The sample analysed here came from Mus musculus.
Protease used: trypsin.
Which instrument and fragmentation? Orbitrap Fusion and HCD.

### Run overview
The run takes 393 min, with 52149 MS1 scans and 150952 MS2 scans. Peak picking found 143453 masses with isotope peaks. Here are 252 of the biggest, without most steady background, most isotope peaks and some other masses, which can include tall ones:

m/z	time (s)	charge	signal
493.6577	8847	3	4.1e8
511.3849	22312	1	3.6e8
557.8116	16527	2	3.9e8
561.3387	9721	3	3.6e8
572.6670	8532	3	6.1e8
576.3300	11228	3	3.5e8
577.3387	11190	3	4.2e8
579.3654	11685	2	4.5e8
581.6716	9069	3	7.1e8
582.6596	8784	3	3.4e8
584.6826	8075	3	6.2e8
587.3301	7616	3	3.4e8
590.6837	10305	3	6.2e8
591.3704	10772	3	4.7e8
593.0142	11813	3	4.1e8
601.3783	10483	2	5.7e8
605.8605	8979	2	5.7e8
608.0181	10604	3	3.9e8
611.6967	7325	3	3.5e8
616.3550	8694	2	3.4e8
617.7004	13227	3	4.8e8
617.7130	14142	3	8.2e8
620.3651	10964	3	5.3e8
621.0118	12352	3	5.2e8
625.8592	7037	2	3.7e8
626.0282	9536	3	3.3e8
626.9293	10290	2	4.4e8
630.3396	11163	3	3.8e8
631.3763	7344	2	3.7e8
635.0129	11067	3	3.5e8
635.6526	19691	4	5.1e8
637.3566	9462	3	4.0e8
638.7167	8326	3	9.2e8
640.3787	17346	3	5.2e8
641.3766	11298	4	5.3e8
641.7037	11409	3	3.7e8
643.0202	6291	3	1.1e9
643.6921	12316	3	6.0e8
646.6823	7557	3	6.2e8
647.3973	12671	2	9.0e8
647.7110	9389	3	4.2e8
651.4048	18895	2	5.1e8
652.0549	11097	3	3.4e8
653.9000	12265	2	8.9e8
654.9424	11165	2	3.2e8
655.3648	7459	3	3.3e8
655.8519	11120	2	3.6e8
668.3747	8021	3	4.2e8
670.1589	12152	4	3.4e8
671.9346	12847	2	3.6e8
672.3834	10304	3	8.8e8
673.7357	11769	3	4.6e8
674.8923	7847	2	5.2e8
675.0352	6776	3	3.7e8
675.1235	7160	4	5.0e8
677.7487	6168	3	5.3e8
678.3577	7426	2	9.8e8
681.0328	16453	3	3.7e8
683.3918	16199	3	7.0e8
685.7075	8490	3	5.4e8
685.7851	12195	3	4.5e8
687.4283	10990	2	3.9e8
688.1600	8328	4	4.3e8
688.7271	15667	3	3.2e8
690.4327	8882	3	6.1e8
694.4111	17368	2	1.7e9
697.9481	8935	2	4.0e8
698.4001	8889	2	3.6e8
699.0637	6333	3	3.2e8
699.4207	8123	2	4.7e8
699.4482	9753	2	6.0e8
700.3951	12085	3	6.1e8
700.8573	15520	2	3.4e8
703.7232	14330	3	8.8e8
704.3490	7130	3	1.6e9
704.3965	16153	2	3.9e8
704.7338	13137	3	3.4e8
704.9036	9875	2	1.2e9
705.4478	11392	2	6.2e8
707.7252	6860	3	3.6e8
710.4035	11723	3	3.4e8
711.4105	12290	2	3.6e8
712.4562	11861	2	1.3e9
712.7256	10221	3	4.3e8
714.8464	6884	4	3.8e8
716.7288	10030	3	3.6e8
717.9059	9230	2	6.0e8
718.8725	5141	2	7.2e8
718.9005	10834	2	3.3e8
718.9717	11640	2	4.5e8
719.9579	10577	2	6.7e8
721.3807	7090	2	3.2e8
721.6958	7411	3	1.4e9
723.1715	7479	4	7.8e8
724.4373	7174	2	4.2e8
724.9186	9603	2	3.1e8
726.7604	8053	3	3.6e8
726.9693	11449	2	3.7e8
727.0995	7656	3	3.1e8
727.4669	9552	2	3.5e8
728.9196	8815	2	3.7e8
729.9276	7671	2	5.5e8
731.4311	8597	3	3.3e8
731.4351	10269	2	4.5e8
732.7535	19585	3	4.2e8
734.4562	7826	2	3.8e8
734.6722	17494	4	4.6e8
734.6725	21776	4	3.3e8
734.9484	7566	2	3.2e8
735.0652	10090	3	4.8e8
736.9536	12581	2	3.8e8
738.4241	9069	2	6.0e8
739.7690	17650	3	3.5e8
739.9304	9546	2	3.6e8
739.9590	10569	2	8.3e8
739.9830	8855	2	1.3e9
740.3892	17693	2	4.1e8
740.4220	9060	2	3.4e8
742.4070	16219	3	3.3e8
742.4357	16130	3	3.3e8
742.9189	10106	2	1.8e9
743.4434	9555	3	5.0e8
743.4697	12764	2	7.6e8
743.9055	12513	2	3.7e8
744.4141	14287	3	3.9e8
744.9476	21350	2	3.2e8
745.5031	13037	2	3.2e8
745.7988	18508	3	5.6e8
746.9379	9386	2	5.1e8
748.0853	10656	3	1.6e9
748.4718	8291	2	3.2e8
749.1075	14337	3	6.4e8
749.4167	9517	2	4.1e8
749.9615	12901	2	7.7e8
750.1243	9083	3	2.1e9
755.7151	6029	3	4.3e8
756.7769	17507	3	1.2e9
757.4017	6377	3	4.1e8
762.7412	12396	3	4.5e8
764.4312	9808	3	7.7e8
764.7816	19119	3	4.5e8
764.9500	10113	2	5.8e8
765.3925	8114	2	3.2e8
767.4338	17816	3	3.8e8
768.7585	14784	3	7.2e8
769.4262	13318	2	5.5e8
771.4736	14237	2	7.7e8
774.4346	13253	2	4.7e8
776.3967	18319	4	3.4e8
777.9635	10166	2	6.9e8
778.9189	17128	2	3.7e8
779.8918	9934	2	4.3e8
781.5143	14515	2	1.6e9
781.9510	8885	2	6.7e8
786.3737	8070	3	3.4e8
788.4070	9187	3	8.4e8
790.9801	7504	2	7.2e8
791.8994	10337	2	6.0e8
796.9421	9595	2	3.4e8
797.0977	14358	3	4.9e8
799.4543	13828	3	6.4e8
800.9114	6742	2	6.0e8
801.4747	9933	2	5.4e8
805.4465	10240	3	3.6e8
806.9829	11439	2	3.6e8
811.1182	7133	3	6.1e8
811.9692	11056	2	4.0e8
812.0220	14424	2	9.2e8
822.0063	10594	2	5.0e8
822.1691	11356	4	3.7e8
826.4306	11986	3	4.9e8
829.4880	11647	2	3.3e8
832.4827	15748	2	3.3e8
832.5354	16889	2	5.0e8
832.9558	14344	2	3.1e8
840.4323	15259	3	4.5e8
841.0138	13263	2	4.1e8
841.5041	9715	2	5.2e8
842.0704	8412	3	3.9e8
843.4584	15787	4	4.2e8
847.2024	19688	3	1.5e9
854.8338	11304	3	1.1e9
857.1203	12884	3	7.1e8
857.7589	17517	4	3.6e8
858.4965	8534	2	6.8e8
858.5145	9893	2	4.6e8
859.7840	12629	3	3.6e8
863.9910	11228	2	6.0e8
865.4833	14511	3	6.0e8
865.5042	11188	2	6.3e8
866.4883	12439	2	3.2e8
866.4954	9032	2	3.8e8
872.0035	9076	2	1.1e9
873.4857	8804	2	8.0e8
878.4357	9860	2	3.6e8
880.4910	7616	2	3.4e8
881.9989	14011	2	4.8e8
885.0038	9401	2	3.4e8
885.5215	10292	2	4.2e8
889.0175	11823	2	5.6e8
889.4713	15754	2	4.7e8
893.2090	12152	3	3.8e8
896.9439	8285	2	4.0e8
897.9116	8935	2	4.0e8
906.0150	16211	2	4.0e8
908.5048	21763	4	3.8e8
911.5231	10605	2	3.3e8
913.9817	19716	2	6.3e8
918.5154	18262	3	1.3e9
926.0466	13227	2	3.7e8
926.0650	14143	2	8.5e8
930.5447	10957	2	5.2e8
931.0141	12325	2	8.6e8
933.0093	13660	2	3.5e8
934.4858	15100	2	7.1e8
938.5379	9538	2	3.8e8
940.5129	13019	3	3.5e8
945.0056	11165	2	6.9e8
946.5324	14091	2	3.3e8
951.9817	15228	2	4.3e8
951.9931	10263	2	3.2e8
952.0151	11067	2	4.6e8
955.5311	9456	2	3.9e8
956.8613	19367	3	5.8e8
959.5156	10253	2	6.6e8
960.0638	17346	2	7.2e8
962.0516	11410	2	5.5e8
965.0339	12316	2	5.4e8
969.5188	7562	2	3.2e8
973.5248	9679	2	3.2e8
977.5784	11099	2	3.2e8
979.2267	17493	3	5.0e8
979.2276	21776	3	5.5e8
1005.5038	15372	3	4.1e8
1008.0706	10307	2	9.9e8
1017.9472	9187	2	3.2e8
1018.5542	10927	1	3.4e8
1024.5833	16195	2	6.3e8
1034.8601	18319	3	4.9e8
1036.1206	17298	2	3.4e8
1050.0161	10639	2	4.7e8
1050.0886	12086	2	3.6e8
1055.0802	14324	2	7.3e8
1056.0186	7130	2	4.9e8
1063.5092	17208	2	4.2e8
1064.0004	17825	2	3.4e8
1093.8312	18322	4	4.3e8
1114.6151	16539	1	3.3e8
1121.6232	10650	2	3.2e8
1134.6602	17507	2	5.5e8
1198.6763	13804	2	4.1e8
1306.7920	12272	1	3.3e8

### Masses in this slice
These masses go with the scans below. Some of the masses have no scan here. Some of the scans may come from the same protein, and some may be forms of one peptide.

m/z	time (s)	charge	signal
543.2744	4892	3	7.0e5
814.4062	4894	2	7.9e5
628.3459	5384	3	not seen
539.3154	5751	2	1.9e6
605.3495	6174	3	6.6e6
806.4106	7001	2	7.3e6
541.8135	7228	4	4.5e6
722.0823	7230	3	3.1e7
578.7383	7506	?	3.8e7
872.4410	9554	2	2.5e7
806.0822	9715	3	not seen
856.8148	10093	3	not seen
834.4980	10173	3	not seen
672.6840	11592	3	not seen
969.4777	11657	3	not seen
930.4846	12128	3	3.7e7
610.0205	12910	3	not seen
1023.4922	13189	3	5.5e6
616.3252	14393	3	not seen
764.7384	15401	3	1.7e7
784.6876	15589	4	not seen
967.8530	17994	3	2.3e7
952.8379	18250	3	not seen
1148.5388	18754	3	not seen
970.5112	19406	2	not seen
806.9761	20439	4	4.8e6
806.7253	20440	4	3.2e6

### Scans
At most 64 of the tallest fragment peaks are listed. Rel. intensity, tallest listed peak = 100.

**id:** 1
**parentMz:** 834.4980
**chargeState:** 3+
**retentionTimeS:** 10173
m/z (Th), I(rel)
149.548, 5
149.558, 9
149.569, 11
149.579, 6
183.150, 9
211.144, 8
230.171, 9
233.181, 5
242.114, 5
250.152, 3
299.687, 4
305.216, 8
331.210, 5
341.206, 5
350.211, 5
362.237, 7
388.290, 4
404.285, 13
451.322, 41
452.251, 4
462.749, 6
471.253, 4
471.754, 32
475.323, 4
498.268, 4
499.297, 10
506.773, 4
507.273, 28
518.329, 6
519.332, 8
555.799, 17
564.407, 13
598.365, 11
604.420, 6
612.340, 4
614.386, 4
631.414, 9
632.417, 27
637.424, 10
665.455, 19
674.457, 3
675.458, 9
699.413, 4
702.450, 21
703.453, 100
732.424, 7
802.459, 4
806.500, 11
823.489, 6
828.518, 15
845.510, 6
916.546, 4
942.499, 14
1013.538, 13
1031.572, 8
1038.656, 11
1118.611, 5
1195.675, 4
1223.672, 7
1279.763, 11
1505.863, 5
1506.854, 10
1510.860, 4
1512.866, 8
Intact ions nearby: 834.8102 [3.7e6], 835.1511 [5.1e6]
Ion assignments:
mz,ion
305.216,cleaved tag
404.285,b1
451.322,y1
475.323,b2
519.332,y6(2+)
732.424,b11(2+)
Rank 1: [TMTpro]-VAHPVQLRSGNRIIM[Oxidation]GK[TMTpro] at M+1
Confidence: 0.35
Close rivals: something unlisted, 0.65
Source protein: Kinesin-like protein KIF1B (Kif1b, Q60575), if the peptide is right

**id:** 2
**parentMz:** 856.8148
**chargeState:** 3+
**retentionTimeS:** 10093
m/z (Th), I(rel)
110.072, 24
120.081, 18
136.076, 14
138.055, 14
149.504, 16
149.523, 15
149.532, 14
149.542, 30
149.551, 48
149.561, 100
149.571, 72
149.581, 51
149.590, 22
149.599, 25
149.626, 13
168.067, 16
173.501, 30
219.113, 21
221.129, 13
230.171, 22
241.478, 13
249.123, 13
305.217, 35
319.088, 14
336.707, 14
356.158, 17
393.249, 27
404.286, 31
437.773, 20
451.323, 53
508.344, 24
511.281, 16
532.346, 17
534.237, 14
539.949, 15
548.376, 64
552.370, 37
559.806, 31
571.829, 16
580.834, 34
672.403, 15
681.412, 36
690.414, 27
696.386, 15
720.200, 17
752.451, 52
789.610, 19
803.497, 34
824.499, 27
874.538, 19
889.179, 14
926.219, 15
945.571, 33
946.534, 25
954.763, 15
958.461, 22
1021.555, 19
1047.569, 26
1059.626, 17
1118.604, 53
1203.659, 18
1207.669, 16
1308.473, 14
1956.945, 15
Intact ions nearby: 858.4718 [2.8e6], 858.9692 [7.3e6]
Ion assignments:
mz,ion
110.072,imm. H
120.081,imm. F
305.217,cleaved tag
404.286,b1
451.323,y1
532.346,b2
552.370,y2
571.829,y8-H2O(2+)
580.834,y8(2+)
672.403,b4-H2O
681.412,y3
690.414,b4
696.386,y10-NH3(2+)
752.451,y4
803.497,b5
874.538,b6
945.571,b7
946.534,y6
1047.569,y7
1059.626,b8
Rank 1: [TMTpro]-VQASLAANTFTITGHAETK[TMTpro]
Confidence: 0.99
Source protein: Transcription factor BTF3 (Btf3, Q64152)

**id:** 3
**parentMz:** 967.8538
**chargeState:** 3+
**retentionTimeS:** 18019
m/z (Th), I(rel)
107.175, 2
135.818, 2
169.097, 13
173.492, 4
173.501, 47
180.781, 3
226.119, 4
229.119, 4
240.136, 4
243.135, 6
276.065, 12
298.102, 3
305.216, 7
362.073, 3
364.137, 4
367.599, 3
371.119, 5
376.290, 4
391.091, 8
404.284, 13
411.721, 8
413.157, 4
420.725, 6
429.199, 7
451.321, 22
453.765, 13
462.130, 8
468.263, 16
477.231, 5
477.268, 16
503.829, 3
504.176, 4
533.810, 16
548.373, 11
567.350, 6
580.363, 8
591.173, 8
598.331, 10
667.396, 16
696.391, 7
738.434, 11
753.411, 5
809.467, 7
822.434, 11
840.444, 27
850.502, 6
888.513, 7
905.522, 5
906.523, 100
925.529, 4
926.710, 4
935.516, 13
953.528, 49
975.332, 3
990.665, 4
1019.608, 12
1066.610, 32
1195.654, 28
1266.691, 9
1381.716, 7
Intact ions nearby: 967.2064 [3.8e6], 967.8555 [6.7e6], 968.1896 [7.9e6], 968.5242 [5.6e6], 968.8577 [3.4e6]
Ion assignments:
mz,ion
169.097,internal-PA
229.119,internal-DI
240.136,internal-PAA
243.135,internal-LE
276.065,internal-DC[Carbamidomethyl]
305.216,cleaved tag
376.290,a1
391.091,internal-DC[Carbamidomethyl]D
404.284,b1
429.199,internal-LEAD
451.321,y1
453.765,y6(2+)
462.130,internal-ADC[Carbamidomethyl]D
504.176,internal-DC[Carbamidomethyl]DI
567.350,b2
580.363,y2
667.396,y3
696.391,b3
738.434,y4
753.411,b4
809.467,y5
822.434,b5-H2O
840.444,b5
888.513,y6-H2O
906.523,y6
925.529,a6
935.516,b6-H2O
953.528,b6
1019.608,y7
1066.610,b7
1195.654,b8
1266.691,b9
1381.716,b10
Rank 1: [TMTpro]-VYEGSILEADC[Carbamidomethyl]DILIPAASEK[TMTpro]
Confidence: 0.99
Source protein: Glutamate dehydrogenase 1, mitochondrial (Glud1, P26443)

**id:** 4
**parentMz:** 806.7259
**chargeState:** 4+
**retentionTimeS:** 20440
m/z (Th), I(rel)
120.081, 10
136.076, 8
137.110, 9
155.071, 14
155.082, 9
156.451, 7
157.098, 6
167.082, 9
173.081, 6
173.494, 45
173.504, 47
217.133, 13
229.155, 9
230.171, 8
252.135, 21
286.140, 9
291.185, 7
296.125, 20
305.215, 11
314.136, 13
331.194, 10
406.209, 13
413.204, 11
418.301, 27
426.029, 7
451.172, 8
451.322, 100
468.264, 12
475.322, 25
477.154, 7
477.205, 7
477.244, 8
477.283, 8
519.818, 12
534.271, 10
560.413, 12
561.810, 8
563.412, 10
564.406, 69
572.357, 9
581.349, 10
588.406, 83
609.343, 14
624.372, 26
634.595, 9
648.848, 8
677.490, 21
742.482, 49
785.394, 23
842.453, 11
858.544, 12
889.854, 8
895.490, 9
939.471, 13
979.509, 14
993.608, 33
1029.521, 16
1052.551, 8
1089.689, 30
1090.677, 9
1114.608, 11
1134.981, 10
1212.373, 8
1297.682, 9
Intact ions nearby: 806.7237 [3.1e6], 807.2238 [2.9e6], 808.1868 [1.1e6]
Ion assignments:
mz,ion
120.081,imm. F
155.082,internal-PG
252.135,internal-PGP
296.125,internal-PSE-H2O
305.215,cleaved tag
314.136,internal-PSE
406.209,internal-PGPPG
413.204,internal-PSEV
418.301,b1
451.322,y1
475.322,b2
477.244,internal-PPGPQ
534.271,internal-PPGPQG
560.413,a3
564.406,y2
588.406,b3
609.343,internal-PPGPFI
677.490,y3
742.482,b5
993.608,b8
1089.689,y7
Rank 1: [TMTpro]-LGLPGPPGPPGPQGPPGPFIPSEVLLK[TMTpro]
Confidence: 0.90
Source protein: Erythroferrone (Erfe, Q6PGN1)

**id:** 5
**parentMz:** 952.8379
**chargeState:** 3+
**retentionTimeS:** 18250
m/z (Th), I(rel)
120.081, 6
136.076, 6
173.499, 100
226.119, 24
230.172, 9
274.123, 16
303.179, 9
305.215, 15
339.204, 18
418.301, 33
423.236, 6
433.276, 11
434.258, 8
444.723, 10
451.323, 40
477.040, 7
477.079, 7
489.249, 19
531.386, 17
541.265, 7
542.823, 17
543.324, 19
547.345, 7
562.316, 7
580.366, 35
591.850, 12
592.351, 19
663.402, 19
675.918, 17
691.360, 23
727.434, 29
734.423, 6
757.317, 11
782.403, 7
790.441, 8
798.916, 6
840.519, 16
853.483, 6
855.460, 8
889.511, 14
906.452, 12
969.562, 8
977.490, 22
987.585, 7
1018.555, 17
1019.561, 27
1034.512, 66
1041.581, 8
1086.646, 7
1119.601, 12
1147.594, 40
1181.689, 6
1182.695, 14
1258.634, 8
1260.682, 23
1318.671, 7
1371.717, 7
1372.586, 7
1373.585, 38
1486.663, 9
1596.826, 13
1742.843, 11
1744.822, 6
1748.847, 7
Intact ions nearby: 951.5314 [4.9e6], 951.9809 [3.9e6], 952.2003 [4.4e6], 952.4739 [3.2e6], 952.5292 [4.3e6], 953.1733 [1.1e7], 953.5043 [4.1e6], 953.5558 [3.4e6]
Ion assignments:
mz,ion
120.081,imm. F
305.215,cleaved tag
339.204,internal-IPQ
433.276,b1
451.323,y1
562.316,b2
580.366,y2
691.360,b3
727.434,y3
757.317,internal-PQLC[Carbamidomethyl]EE
798.916,y10(2+)
840.519,y4
855.460,y11(2+)
906.452,b5
969.562,y5
977.490,b6
1034.512,b7
1119.601,a8
1147.594,b8
1258.634,y7
1260.682,b9
1371.717,y8
1596.826,y10
Rank 1: [TMTpro]-QEESQAGIIPQLC[Carbamidomethyl]EELFEK[TMTpro]
Confidence: 0.99
Source protein: Kinesin-like protein KIF1B (Kif1b, Q60575)
Likely also present: [TMTpro]-EIWGVEPSDLQIPPPNLPK[TMTpro]D, 3+, precursor 951.53. Ions: b2 547.345, y3 663.402, b4 790.441, b5 889.511, y6 987.585, b6 1018.555, y8 1181.689

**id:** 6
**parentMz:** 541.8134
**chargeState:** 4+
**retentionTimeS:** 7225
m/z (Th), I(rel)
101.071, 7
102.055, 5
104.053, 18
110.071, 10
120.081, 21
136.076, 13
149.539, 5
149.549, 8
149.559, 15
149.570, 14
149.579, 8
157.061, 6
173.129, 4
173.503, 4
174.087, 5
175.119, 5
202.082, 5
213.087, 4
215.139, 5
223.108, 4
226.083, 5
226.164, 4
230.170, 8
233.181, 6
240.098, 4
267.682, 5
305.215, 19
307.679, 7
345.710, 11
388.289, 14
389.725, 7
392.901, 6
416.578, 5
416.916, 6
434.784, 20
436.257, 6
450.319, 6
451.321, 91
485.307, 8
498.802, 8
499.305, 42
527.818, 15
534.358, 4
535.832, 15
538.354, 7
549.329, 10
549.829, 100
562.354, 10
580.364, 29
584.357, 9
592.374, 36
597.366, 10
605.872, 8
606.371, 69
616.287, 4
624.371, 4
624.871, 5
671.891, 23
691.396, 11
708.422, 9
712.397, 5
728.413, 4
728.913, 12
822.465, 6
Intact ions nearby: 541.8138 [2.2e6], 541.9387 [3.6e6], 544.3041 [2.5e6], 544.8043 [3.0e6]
Ion assignments:
mz,ion
101.071,imm. Q
102.055,imm. E
104.053,imm. M
215.139,internal-TI
226.164,y1(2+)
305.215,cleaved tag
345.710,y3-H2O(2+)
434.784,b2(2+)
436.257,b1
451.321,y1
499.305,b3(2+)
549.829,b4(2+)
562.354,y2-H2O
580.364,y2
597.366,b5-H2O(2+)
606.371,b5(2+)
671.891,b6(2+)
691.396,y3-NH3
708.422,y3
728.913,b7(2+)
822.465,y4
Rank 1: [TMTpro]-MK[TMTpro]ETIMNQEK[TMTpro]
Confidence: 0.99
Source protein: Transcription factor BTF3 (Btf3, Q64152)

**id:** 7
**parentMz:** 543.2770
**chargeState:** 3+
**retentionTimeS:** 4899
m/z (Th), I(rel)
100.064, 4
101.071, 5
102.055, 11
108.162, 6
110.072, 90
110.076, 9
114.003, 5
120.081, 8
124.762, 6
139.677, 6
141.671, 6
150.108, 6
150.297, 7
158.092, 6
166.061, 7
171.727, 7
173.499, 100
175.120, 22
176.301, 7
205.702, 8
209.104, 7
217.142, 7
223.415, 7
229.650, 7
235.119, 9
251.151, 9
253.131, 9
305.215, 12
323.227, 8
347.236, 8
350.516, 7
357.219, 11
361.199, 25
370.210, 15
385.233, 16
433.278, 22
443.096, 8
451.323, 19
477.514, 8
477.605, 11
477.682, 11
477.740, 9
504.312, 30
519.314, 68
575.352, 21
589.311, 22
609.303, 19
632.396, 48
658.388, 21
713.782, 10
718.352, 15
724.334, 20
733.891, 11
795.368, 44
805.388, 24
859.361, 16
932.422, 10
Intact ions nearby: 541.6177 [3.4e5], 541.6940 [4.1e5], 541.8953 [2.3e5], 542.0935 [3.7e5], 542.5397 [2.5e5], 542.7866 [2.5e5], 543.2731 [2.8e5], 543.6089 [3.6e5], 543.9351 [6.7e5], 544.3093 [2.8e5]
Ion assignments:
mz,ion
101.071,imm. Q
102.055,imm. E
158.092,y1-NH3
175.120,y1
305.215,cleaved tag
361.199,y2
433.278,b1
504.312,b2
575.352,b3
589.311,y4
658.388,b4-H2O
718.352,y5
805.388,y6
Rank 1: [TMTpro]-QAATM[Oxidation]SEVEWR
Confidence: 0.99
Source protein: Signal recognition particle subunit SRP68 (Srp68, Q8BMA6)

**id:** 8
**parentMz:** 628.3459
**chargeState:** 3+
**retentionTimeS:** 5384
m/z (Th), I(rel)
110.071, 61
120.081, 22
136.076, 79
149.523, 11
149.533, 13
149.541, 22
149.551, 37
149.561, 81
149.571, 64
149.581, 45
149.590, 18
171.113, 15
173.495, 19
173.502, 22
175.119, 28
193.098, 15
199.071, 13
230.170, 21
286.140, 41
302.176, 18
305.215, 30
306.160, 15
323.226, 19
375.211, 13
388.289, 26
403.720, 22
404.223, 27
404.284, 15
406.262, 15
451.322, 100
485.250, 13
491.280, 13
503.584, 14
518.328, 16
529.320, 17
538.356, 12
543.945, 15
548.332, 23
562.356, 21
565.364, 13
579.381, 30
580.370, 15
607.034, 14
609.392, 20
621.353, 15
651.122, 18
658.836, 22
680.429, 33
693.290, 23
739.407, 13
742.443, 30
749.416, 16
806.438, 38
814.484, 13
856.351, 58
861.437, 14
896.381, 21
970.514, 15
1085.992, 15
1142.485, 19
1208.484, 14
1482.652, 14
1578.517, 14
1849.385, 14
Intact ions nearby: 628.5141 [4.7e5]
Ion assignments:
mz,ion
136.076,imm. Y
305.215,cleaved tag
406.262,b1
451.322,y1
562.356,y2-NH3
579.381,y2
621.353,b3
742.443,y3
749.416,b4
806.438,b5
Rank 1: [TMTpro]-TSQQGYVAYQK[TMTpro] at M+2
Confidence: 0.85
Close rivals: something unlisted, 0.15
Source protein: Ubiquitin carboxyl-terminal hydrolase 48 (Usp48, Q3V0C5)

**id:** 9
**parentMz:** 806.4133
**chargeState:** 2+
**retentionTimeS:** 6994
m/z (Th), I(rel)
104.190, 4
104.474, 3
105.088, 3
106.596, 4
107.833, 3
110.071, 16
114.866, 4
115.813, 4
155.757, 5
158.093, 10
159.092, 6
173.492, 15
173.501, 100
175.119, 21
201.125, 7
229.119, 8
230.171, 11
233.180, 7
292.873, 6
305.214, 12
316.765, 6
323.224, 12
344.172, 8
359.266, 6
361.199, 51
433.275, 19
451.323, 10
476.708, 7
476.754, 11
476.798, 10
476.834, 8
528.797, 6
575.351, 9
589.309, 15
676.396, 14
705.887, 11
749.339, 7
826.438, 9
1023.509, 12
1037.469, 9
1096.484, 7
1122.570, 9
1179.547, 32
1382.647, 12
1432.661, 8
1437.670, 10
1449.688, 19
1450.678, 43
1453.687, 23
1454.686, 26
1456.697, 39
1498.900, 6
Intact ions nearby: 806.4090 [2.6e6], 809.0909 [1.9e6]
Relative to scan 7, this peptide measures about 16.00 Da lighter. Recurring here: scan 7's b1, b3, y1, y2 and y4.
Ion assignments:
mz,ion
158.093,y1-NH3
159.092,imm. W
175.119,y1
305.214,cleaved tag
344.172,y2-NH3
361.199,y2
433.275,b1
575.351,b3
589.309,y4
676.396,b4
1023.509,b7
1037.469,y8
1122.570,b8
1179.547,y10
Rank 1: [TMTpro]-QAATMSEVEWR
Confidence: 0.99
Source protein: Signal recognition particle subunit SRP68 (Srp68, Q8BMA6)

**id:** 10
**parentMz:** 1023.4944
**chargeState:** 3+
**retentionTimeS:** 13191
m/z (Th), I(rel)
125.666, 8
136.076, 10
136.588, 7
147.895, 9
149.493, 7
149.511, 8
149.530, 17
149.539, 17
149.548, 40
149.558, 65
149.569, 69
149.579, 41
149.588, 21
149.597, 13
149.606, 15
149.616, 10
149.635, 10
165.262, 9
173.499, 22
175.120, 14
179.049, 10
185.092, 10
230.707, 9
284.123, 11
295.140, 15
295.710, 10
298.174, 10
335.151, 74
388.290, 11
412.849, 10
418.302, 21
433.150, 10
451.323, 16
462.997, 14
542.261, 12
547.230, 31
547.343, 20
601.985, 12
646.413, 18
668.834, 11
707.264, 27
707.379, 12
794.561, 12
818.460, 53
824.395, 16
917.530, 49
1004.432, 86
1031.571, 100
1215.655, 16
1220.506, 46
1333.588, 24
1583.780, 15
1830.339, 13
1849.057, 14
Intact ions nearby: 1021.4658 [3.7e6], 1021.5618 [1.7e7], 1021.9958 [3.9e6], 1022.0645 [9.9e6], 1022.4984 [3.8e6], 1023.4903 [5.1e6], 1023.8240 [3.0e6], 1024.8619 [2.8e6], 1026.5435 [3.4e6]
Ion assignments:
mz,ion
136.076,imm. Y
175.120,y1
185.092,internal-PS
298.174,internal-PSL
335.151,y2
418.302,b1
433.150,y3-NH3
542.261,internal-PSQTQ
547.230,y4
547.343,b2
646.413,b3
707.264,y5
818.460,b5
917.530,b6
1004.432,y8
1031.571,b7
1215.655,b9
1220.506,y10
1333.588,y11
Rank 1: [TMTpro]-IEVGDVNPSQTQYISEPSLC[Carbamidomethyl]PDC[Carbamidomethyl]R
Confidence: 0.99
Source protein: Ubiquitin carboxyl-terminal hydrolase 48 (Usp48, Q3V0C5)

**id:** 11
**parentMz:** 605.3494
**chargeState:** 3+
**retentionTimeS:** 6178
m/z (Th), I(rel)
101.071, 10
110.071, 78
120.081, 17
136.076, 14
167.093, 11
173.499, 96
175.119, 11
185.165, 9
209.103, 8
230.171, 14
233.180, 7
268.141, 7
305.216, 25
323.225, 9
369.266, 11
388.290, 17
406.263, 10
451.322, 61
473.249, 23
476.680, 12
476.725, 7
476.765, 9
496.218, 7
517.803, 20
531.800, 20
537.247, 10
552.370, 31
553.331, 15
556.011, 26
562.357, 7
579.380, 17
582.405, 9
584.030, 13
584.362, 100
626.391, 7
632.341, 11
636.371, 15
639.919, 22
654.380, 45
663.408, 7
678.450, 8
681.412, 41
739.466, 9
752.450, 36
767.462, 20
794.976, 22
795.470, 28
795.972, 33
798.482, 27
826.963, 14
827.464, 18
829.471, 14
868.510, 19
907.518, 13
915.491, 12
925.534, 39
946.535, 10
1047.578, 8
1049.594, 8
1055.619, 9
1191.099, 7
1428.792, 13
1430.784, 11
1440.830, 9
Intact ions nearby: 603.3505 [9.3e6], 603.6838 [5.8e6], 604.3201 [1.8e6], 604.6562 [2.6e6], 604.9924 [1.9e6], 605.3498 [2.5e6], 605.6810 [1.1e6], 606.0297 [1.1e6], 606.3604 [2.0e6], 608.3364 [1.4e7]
Against scan 2, the neutral mass is about 754.40 Da lighter. The peaks in common include scan 2's y1, y2, y3, y4, y6 and y7.
Ion assignments:
mz,ion
110.071,imm. H
120.081,imm. F
305.216,cleaved tag
406.263,b1
451.322,y1
531.800,b7(2+)
552.370,y2
553.331,b2
626.391,a3
636.371,b3-H2O
654.380,b3
681.412,y3
739.466,a4
752.450,y4
767.462,b4
868.510,b5
907.518,b6-H2O
925.534,b6
946.535,y6
1047.578,y7
Rank 1: [TMTpro]-TFTITGHAETK[TMTpro]
Confidence: 0.99
Source protein: Transcription factor BTF3 (Btf3, Q64152)

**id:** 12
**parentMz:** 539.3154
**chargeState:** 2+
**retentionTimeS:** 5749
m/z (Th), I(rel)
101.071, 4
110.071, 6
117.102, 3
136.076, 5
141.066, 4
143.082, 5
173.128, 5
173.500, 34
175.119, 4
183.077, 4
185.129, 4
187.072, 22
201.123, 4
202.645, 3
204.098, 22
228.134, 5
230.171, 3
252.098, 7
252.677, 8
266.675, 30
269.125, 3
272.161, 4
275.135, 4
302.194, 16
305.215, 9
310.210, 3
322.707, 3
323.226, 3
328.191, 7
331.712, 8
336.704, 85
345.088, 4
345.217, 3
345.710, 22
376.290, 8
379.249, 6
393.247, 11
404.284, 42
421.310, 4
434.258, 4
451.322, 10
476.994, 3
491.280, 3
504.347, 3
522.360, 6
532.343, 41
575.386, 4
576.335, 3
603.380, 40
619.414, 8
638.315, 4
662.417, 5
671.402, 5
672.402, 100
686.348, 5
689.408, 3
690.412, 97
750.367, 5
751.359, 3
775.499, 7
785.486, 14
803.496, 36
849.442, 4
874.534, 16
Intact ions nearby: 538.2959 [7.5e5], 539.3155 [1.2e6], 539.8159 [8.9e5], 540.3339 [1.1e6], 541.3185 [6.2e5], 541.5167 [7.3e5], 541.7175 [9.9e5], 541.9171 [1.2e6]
Compared with scan 2, the neutral mass is about 1490.81 Da lighter. The peaks in common include that scan's b1, b2, b4, b5 and b6.
Ion assignments:
mz,ion
101.071,imm. Q
143.082,internal-AA
173.128,internal-SL-CO
185.129,internal-LA
187.072,y2-NH3
201.123,internal-SL
204.098,y2
272.161,internal-ASL
275.135,y3
305.215,cleaved tag
376.290,a1
404.284,b1
504.347,a2
532.343,b2
575.386,a3
603.380,b3
662.417,a4
672.402,b4-H2O
690.412,b4
775.499,a5
785.486,b5-H2O
803.496,b5
874.534,b6
Rank 1: [TMTpro]-VQASLAAN
Confidence: 0.99
Source protein: Transcription factor BTF3 (Btf3, Q64152)

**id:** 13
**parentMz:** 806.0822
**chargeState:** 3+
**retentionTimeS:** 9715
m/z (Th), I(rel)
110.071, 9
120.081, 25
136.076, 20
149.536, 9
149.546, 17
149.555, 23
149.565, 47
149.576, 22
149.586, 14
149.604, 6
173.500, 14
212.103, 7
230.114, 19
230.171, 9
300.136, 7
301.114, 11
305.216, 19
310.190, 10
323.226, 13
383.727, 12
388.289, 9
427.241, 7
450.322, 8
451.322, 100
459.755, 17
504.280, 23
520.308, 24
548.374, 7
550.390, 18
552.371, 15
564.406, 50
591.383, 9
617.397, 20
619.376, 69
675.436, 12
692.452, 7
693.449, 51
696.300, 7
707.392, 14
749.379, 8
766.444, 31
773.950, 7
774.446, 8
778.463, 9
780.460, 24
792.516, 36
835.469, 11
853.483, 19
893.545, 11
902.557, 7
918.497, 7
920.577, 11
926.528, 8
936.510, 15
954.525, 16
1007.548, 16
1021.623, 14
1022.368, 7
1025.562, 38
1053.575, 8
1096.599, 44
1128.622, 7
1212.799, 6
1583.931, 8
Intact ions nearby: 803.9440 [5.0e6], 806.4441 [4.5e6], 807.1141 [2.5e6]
Ion assignments:
mz,ion
136.076,imm. Y
305.216,cleaved tag
451.322,y1
552.371,y2
617.397,b3
780.460,b4
893.545,b5
1053.575,b6
Rank 1: [TMTpro]-QALYLC[Carbamidomethyl]PSTC[Carbamidomethyl]SDYTK[TMTpro] at M+1
Confidence: 0.70
Close rivals: something unlisted, 0.30
Source protein: Ubiquitin carboxyl-terminal hydrolase 48 (Usp48, Q3V0C5), if the peptide is right

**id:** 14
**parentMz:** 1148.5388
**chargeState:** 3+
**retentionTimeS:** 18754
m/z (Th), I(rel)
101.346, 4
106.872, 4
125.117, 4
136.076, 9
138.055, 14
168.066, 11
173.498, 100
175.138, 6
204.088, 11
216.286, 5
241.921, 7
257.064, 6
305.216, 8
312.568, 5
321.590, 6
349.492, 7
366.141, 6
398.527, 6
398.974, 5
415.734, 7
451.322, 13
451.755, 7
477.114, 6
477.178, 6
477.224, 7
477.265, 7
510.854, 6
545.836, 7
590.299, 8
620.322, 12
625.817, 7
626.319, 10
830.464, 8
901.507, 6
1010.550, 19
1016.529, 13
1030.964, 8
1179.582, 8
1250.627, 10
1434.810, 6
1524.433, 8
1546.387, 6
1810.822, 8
Ion assignments:
mz,ion
136.076,imm. Y
305.216,cleaved tag
451.322,y1
620.322,b3
830.464,b5
901.507,b6
1010.550,y6
1016.529,b7
1179.582,b8
1250.627,b9
Rank 1: [TMTpro]-ADEPIADYAAMDDVMQVC[Carbamidomethyl]MPEEGFK[TMTpro] at M+3
Confidence: 0.65
Close rivals: [TMTpro]-ADEPIADYAAMDDVMQ[Deamidated]VC[Carbamidomethyl]MPEEGFK[TMTpro] at M+2, 0.20
Deamidation and a 13C precursor both add about 1 Da.
Source protein: Ubiquitin carboxyl-terminal hydrolase 48 (Usp48, Q3V0C5)

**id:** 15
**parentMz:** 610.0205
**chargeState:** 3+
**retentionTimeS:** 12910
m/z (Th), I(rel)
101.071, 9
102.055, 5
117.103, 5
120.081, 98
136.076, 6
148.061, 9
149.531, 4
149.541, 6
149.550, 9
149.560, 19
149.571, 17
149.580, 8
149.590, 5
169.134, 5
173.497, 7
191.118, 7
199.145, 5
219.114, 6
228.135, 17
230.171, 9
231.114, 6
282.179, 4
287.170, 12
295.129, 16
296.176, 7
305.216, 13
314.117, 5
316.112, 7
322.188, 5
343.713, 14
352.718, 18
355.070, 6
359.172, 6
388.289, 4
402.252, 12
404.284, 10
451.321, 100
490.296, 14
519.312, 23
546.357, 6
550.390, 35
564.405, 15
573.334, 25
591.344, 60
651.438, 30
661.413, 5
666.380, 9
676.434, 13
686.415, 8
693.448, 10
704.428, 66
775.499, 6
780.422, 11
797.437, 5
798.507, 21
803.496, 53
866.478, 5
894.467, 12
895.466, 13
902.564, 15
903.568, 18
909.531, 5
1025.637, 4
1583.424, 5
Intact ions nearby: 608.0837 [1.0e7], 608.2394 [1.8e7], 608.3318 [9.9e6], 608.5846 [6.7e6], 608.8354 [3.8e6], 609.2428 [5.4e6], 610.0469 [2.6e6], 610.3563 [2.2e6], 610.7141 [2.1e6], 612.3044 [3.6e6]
Ion assignments:
mz,ion
101.071,imm. Q
102.055,imm. E
120.081,imm. F
305.216,cleaved tag
402.252,y4-H2O(2+)
404.284,b1
451.321,y1
519.312,b2
564.405,y2
573.334,y7-NH3(2+)
666.380,b3
693.448,y3
780.422,b4
803.496,y4-H2O
894.467,b5
895.466,b5 isotope
Rank 1: [TMTpro]-VDFNNLQELK[TMTpro]
Confidence: 0.99
Source protein: Protein arginine N-methyltransferase 9 (Prmt9, Q3U3W5)

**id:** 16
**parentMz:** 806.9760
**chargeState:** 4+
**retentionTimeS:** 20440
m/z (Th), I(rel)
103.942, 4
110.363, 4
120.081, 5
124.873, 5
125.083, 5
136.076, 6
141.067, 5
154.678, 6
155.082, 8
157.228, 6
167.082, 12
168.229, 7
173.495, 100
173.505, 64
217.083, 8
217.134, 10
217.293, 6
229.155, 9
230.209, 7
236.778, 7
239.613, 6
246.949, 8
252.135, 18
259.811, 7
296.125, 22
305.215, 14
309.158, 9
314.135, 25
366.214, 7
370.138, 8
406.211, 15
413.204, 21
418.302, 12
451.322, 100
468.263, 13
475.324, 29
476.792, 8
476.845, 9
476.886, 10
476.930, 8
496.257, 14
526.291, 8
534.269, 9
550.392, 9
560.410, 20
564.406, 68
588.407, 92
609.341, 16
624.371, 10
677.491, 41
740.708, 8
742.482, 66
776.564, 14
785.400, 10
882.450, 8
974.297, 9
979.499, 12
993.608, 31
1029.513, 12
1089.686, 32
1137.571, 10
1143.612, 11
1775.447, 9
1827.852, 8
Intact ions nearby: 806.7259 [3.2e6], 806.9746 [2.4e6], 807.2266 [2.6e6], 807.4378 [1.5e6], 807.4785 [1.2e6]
Ion assignments:
mz,ion
120.081,imm. F
155.082,internal-PG
217.083,internal-SE
252.135,internal-PGP
296.125,internal-PSE-H2O
305.215,cleaved tag
309.158,internal-GPPG
314.135,internal-PSE
406.211,internal-PGPPG
413.204,internal-PSEV
418.302,b1
451.322,y1
475.324,b2
496.257,internal-PPGPF
526.291,internal-PSEVL
534.269,internal-PPGPQG
560.410,a3
564.406,y2
588.407,b3
609.341,internal-PPGPFI
677.491,y3
742.482,b5
776.564,y4
993.608,b8
1089.686,y7
Rank 1: [TMTpro]-LGLPGPPGPPGPQGPPGPFIPSEVLLK[TMTpro] at M+1
Confidence: 0.90
Source protein: Erythroferrone (Erfe, Q6PGN1)

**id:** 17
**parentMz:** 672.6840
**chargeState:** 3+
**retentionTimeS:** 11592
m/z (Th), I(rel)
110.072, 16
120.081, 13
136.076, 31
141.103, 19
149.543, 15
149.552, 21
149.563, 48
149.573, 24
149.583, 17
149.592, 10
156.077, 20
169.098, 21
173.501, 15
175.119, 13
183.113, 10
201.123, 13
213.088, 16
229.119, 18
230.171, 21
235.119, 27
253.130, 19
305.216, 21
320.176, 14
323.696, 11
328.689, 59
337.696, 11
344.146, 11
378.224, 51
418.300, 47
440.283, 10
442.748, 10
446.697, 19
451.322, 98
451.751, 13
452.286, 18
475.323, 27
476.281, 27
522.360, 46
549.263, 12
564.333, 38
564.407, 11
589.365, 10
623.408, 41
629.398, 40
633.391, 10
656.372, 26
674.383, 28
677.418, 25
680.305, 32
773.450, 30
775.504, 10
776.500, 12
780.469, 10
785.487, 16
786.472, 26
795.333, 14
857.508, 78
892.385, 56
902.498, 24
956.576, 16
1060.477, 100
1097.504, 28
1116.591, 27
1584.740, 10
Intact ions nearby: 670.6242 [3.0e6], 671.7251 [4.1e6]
Ion assignments:
mz,ion
175.119,y1
305.216,cleaved tag
418.300,b1
446.697,y8(2+)
475.323,b2
549.263,y5
629.398,b4
680.305,y6
795.333,y7
857.508,b6
892.385,y8
956.576,b7
1060.477,y10
Rank 1: [TMTpro]-IGPGIDVPAPDMSTGER
Confidence: 0.99
Source protein: Glutamate dehydrogenase 1, mitochondrial (Glud1, P26443)

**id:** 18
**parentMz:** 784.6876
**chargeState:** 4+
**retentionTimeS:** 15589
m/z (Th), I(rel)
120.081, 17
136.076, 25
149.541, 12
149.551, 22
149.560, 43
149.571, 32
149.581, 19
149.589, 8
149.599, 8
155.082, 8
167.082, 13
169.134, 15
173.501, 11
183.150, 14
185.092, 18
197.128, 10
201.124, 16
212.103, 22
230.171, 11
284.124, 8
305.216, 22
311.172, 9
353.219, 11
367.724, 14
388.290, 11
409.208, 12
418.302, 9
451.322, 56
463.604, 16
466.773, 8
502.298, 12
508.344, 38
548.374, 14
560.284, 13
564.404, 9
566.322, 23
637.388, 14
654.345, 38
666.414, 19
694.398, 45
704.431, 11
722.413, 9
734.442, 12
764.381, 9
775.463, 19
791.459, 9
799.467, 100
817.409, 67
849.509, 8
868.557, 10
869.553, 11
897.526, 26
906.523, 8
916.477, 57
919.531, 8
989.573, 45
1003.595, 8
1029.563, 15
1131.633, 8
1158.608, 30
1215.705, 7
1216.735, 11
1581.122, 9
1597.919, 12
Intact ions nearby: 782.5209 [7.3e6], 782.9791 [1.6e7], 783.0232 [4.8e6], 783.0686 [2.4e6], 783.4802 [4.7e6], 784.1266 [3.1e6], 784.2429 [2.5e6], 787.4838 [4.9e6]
Ion assignments:
mz,ion
136.076,imm. Y
167.082,internal-PS-H2O
169.134,internal-PV-CO
185.092,internal-PS
197.128,internal-PV
305.216,cleaved tag
451.322,y1
654.345,b3
694.398,y9(2+)
791.459,y4-H2O
799.467,y11(2+)
817.409,b4
897.526,y13(2+)
906.523,y5
916.477,b5
989.573,y15(2+)
1029.563,b6
1158.608,b7
1597.919,y11
Rank 1: [TMTpro]-GYEYVLEPSPVPLPLDRPQETK[TMTpro]
Confidence: 0.90
Source protein: RCC1-like G exchanging factor-like protein (Rcc1l, Q9CYF5)

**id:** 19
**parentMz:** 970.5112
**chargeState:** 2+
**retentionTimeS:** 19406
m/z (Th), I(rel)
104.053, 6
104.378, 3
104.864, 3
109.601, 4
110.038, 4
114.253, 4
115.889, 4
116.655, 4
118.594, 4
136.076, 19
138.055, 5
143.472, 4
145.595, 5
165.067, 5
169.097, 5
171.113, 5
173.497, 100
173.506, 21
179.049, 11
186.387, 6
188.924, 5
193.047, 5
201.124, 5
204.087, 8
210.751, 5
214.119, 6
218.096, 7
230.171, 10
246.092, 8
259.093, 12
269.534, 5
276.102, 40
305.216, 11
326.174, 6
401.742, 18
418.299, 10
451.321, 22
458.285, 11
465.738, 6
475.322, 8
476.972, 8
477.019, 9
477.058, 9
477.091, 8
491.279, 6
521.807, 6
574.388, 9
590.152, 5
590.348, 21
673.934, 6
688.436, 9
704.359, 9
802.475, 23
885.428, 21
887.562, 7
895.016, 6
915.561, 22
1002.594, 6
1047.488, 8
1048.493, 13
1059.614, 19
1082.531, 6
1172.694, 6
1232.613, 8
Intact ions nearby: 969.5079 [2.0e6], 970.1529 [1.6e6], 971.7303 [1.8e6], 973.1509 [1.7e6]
Ion assignments:
mz,ion
104.053,imm. M
305.216,cleaved tag
418.299,b1
475.322,b2
574.388,b3
688.436,b4
802.475,b5
887.562,a6
915.561,b6
1002.594,b7
1059.614,b8
1172.694,b9
Rank 1: [TMTpro]-LGVNNISGIEEVNMF
Confidence: 0.99
Source protein: Transcription factor BTF3 (Btf3, Q64152)

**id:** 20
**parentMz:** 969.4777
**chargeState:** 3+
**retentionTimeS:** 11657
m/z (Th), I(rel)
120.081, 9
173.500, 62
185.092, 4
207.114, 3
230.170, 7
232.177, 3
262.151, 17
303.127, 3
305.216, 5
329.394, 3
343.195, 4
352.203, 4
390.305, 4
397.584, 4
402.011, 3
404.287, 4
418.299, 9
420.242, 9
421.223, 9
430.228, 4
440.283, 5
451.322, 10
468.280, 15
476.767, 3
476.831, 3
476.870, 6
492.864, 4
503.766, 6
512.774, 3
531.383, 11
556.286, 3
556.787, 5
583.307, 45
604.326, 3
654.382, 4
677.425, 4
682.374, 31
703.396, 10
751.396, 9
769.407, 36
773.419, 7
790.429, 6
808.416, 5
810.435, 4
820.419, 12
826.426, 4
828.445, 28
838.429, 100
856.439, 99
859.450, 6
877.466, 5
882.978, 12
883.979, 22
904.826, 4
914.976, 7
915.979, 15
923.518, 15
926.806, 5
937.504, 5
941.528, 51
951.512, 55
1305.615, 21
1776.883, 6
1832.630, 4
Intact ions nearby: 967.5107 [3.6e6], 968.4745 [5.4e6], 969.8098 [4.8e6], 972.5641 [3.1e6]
Ion assignments:
mz,ion
120.081,imm. F
262.151,y2
305.216,cleaved tag
420.242,b1
604.326,b3
703.396,b4
773.419,y7
790.429,b5
859.450,b6-H2O
877.466,b6
1305.615,y12
Rank 1: [TMTpro]-DPSVSSFSSSTLTPSSTC[Carbamidomethyl]PSLVDSR at M+1
Confidence: 0.90
Source protein: Kinesin-like protein KIF1B (Kif1b, Q60575)

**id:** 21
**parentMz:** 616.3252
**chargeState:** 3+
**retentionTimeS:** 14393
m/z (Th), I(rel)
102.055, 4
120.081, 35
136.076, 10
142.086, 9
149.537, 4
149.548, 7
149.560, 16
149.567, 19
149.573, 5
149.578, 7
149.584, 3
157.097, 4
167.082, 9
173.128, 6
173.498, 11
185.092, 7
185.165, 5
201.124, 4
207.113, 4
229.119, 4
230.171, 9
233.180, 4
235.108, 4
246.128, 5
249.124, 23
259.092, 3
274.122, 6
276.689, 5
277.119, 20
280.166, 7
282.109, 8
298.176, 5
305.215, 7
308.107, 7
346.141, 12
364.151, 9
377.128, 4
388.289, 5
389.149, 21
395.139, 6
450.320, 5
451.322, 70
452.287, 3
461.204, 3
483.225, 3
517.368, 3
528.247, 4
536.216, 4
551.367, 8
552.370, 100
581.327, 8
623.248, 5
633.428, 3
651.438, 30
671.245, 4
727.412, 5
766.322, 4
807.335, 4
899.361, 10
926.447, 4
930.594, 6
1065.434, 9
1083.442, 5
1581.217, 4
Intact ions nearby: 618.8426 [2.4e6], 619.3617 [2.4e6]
Ion assignments:
mz,ion
102.055,imm. E
120.081,imm. F
157.097,internal-PS-CO
167.082,internal-PS-H2O
173.128,internal-SL-CO
185.092,internal-PS
201.124,internal-SL
207.113,internal-SF-CO
229.119,internal-LD
235.108,internal-SF
246.128,internal-C[Carbamidomethyl]L-CO
249.124,a2
274.122,internal-C[Carbamidomethyl]L
276.689,y2(2+)
277.119,b2
280.166,internal-PSL-H2O
298.176,internal-PSL
305.215,cleaved tag
308.107,internal-FC[Carbamidomethyl]
346.141,b3-H2O
364.151,b3
377.128,internal-SFC[Carbamidomethyl]-H2O
389.149,internal-C[Carbamidomethyl]LD
395.139,internal-SFC[Carbamidomethyl]
451.322,y1
536.216,internal-FC[Carbamidomethyl]LD
552.370,y2
633.428,y3-H2O
651.438,y3
671.245,b5
766.322,b6-H2O
899.361,b7
930.594,y6-H2O
1065.434,b9-H2O
1083.442,b9
Rank 1: FESFC[Carbamidomethyl]LDPSLVTK[TMTpro]
Confidence: 0.99
Source protein: Signal recognition particle subunit SRP68 (Srp68, Q8BMA6)

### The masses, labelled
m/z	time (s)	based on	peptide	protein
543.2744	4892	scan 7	[TMTpro]-QAATM[Oxidation]SEVEWR	Srp68
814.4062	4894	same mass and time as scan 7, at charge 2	[TMTpro]-QAATM[Oxidation]SEVEWR	Srp68
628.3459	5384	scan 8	[TMTpro]-TSQQGYVAYQK[TMTpro] at M+2	Usp48
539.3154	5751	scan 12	[TMTpro]-VQASLAAN	Btf3
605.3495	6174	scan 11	[TMTpro]-TFTITGHAETK[TMTpro]	Btf3
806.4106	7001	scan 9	[TMTpro]-QAATMSEVEWR	Srp68
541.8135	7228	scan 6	[TMTpro]-MK[TMTpro]ETIMNQEK[TMTpro]	Btf3
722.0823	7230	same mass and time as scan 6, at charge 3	[TMTpro]-MK[TMTpro]ETIMNQEK[TMTpro]	Btf3
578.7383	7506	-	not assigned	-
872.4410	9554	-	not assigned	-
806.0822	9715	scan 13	[TMTpro]-QALYLC[Carbamidomethyl]PSTC[Carbamidomethyl]SDYTK[TMTpro] at M+1 (uncertain)	Usp48, if the peptide is right
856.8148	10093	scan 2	[TMTpro]-VQASLAANTFTITGHAETK[TMTpro]	Btf3
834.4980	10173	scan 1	[TMTpro]-VAHPVQLRSGNRIIM[Oxidation]GK[TMTpro] at M+1 (only a guess)	Kif1b, if the peptide is right
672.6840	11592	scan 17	[TMTpro]-IGPGIDVPAPDMSTGER	Glud1
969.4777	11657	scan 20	[TMTpro]-DPSVSSFSSSTLTPSSTC[Carbamidomethyl]PSLVDSR at M+1	Kif1b
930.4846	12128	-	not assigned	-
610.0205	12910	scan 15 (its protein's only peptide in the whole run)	[TMTpro]-VDFNNLQELK[TMTpro]	Prmt9 (rests on one peptide)
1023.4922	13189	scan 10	[TMTpro]-IEVGDVNPSQTQYISEPSLC[Carbamidomethyl]PDC[Carbamidomethyl]R	Usp48
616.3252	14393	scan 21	FESFC[Carbamidomethyl]LDPSLVTK[TMTpro]	Srp68
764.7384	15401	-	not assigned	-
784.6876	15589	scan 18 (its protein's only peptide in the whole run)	[TMTpro]-GYEYVLEPSPVPLPLDRPQETK[TMTpro]	Rcc1l (rests on one peptide)
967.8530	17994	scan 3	[TMTpro]-VYEGSILEADC[Carbamidomethyl]DILIPAASEK[TMTpro]	Glud1
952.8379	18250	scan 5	[TMTpro]-QEESQAGIIPQLC[Carbamidomethyl]EELFEK[TMTpro]	Kif1b
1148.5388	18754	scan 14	[TMTpro]-ADEPIADYAAMDDVMQVC[Carbamidomethyl]MPEEGFK[TMTpro] at M+3 (uncertain)	Usp48
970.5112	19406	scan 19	[TMTpro]-LGVNNISGIEEVNMF	Btf3
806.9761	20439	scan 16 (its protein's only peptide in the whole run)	[TMTpro]-LGLPGPPGPPGPQGPPGPFIPSEVLLK[TMTpro] at M+1	Erfe (rests on one peptide)
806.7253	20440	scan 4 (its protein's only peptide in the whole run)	[TMTpro]-LGLPGPPGPPGPQGPPGPFIPSEVLLK[TMTpro]	Erfe (rests on one peptide)

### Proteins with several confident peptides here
- Scans 2, 6, 11, 12 and 19: 5 peptides of Transcription factor BTF3 (Btf3, Q64152). These scans cover residues 43-52, 93-107 and 121-139 of its 204 residues.
- Scans 3 and 17: 2 peptides of Glutamate dehydrogenase 1, mitochondrial (Glud1, P26443). These scans cover residues 215-231 and 366-386 of its 558 residues.
- Scans 5 and 20: 2 peptides of Kinesin-like protein KIF1B (Kif1b, Q60575). These scans cover residues 111-129 and 1618-1642 of its 1816 residues. Scan 1 may belong here too.
- Scans 7, 9 and 21: 2 peptides of Signal recognition particle subunit SRP68 (Srp68, Q8BMA6). These scans cover residues 288-298 and 556-568 of its 625 residues.
- Scans 8, 10 and 14: 3 peptides of Ubiquitin carboxyl-terminal hydrolase 48 (Usp48, Q3V0C5). These scans cover residues 839-862, 936-946 and 1021-1045 of its 1052 residues. Scan 13 may belong here too.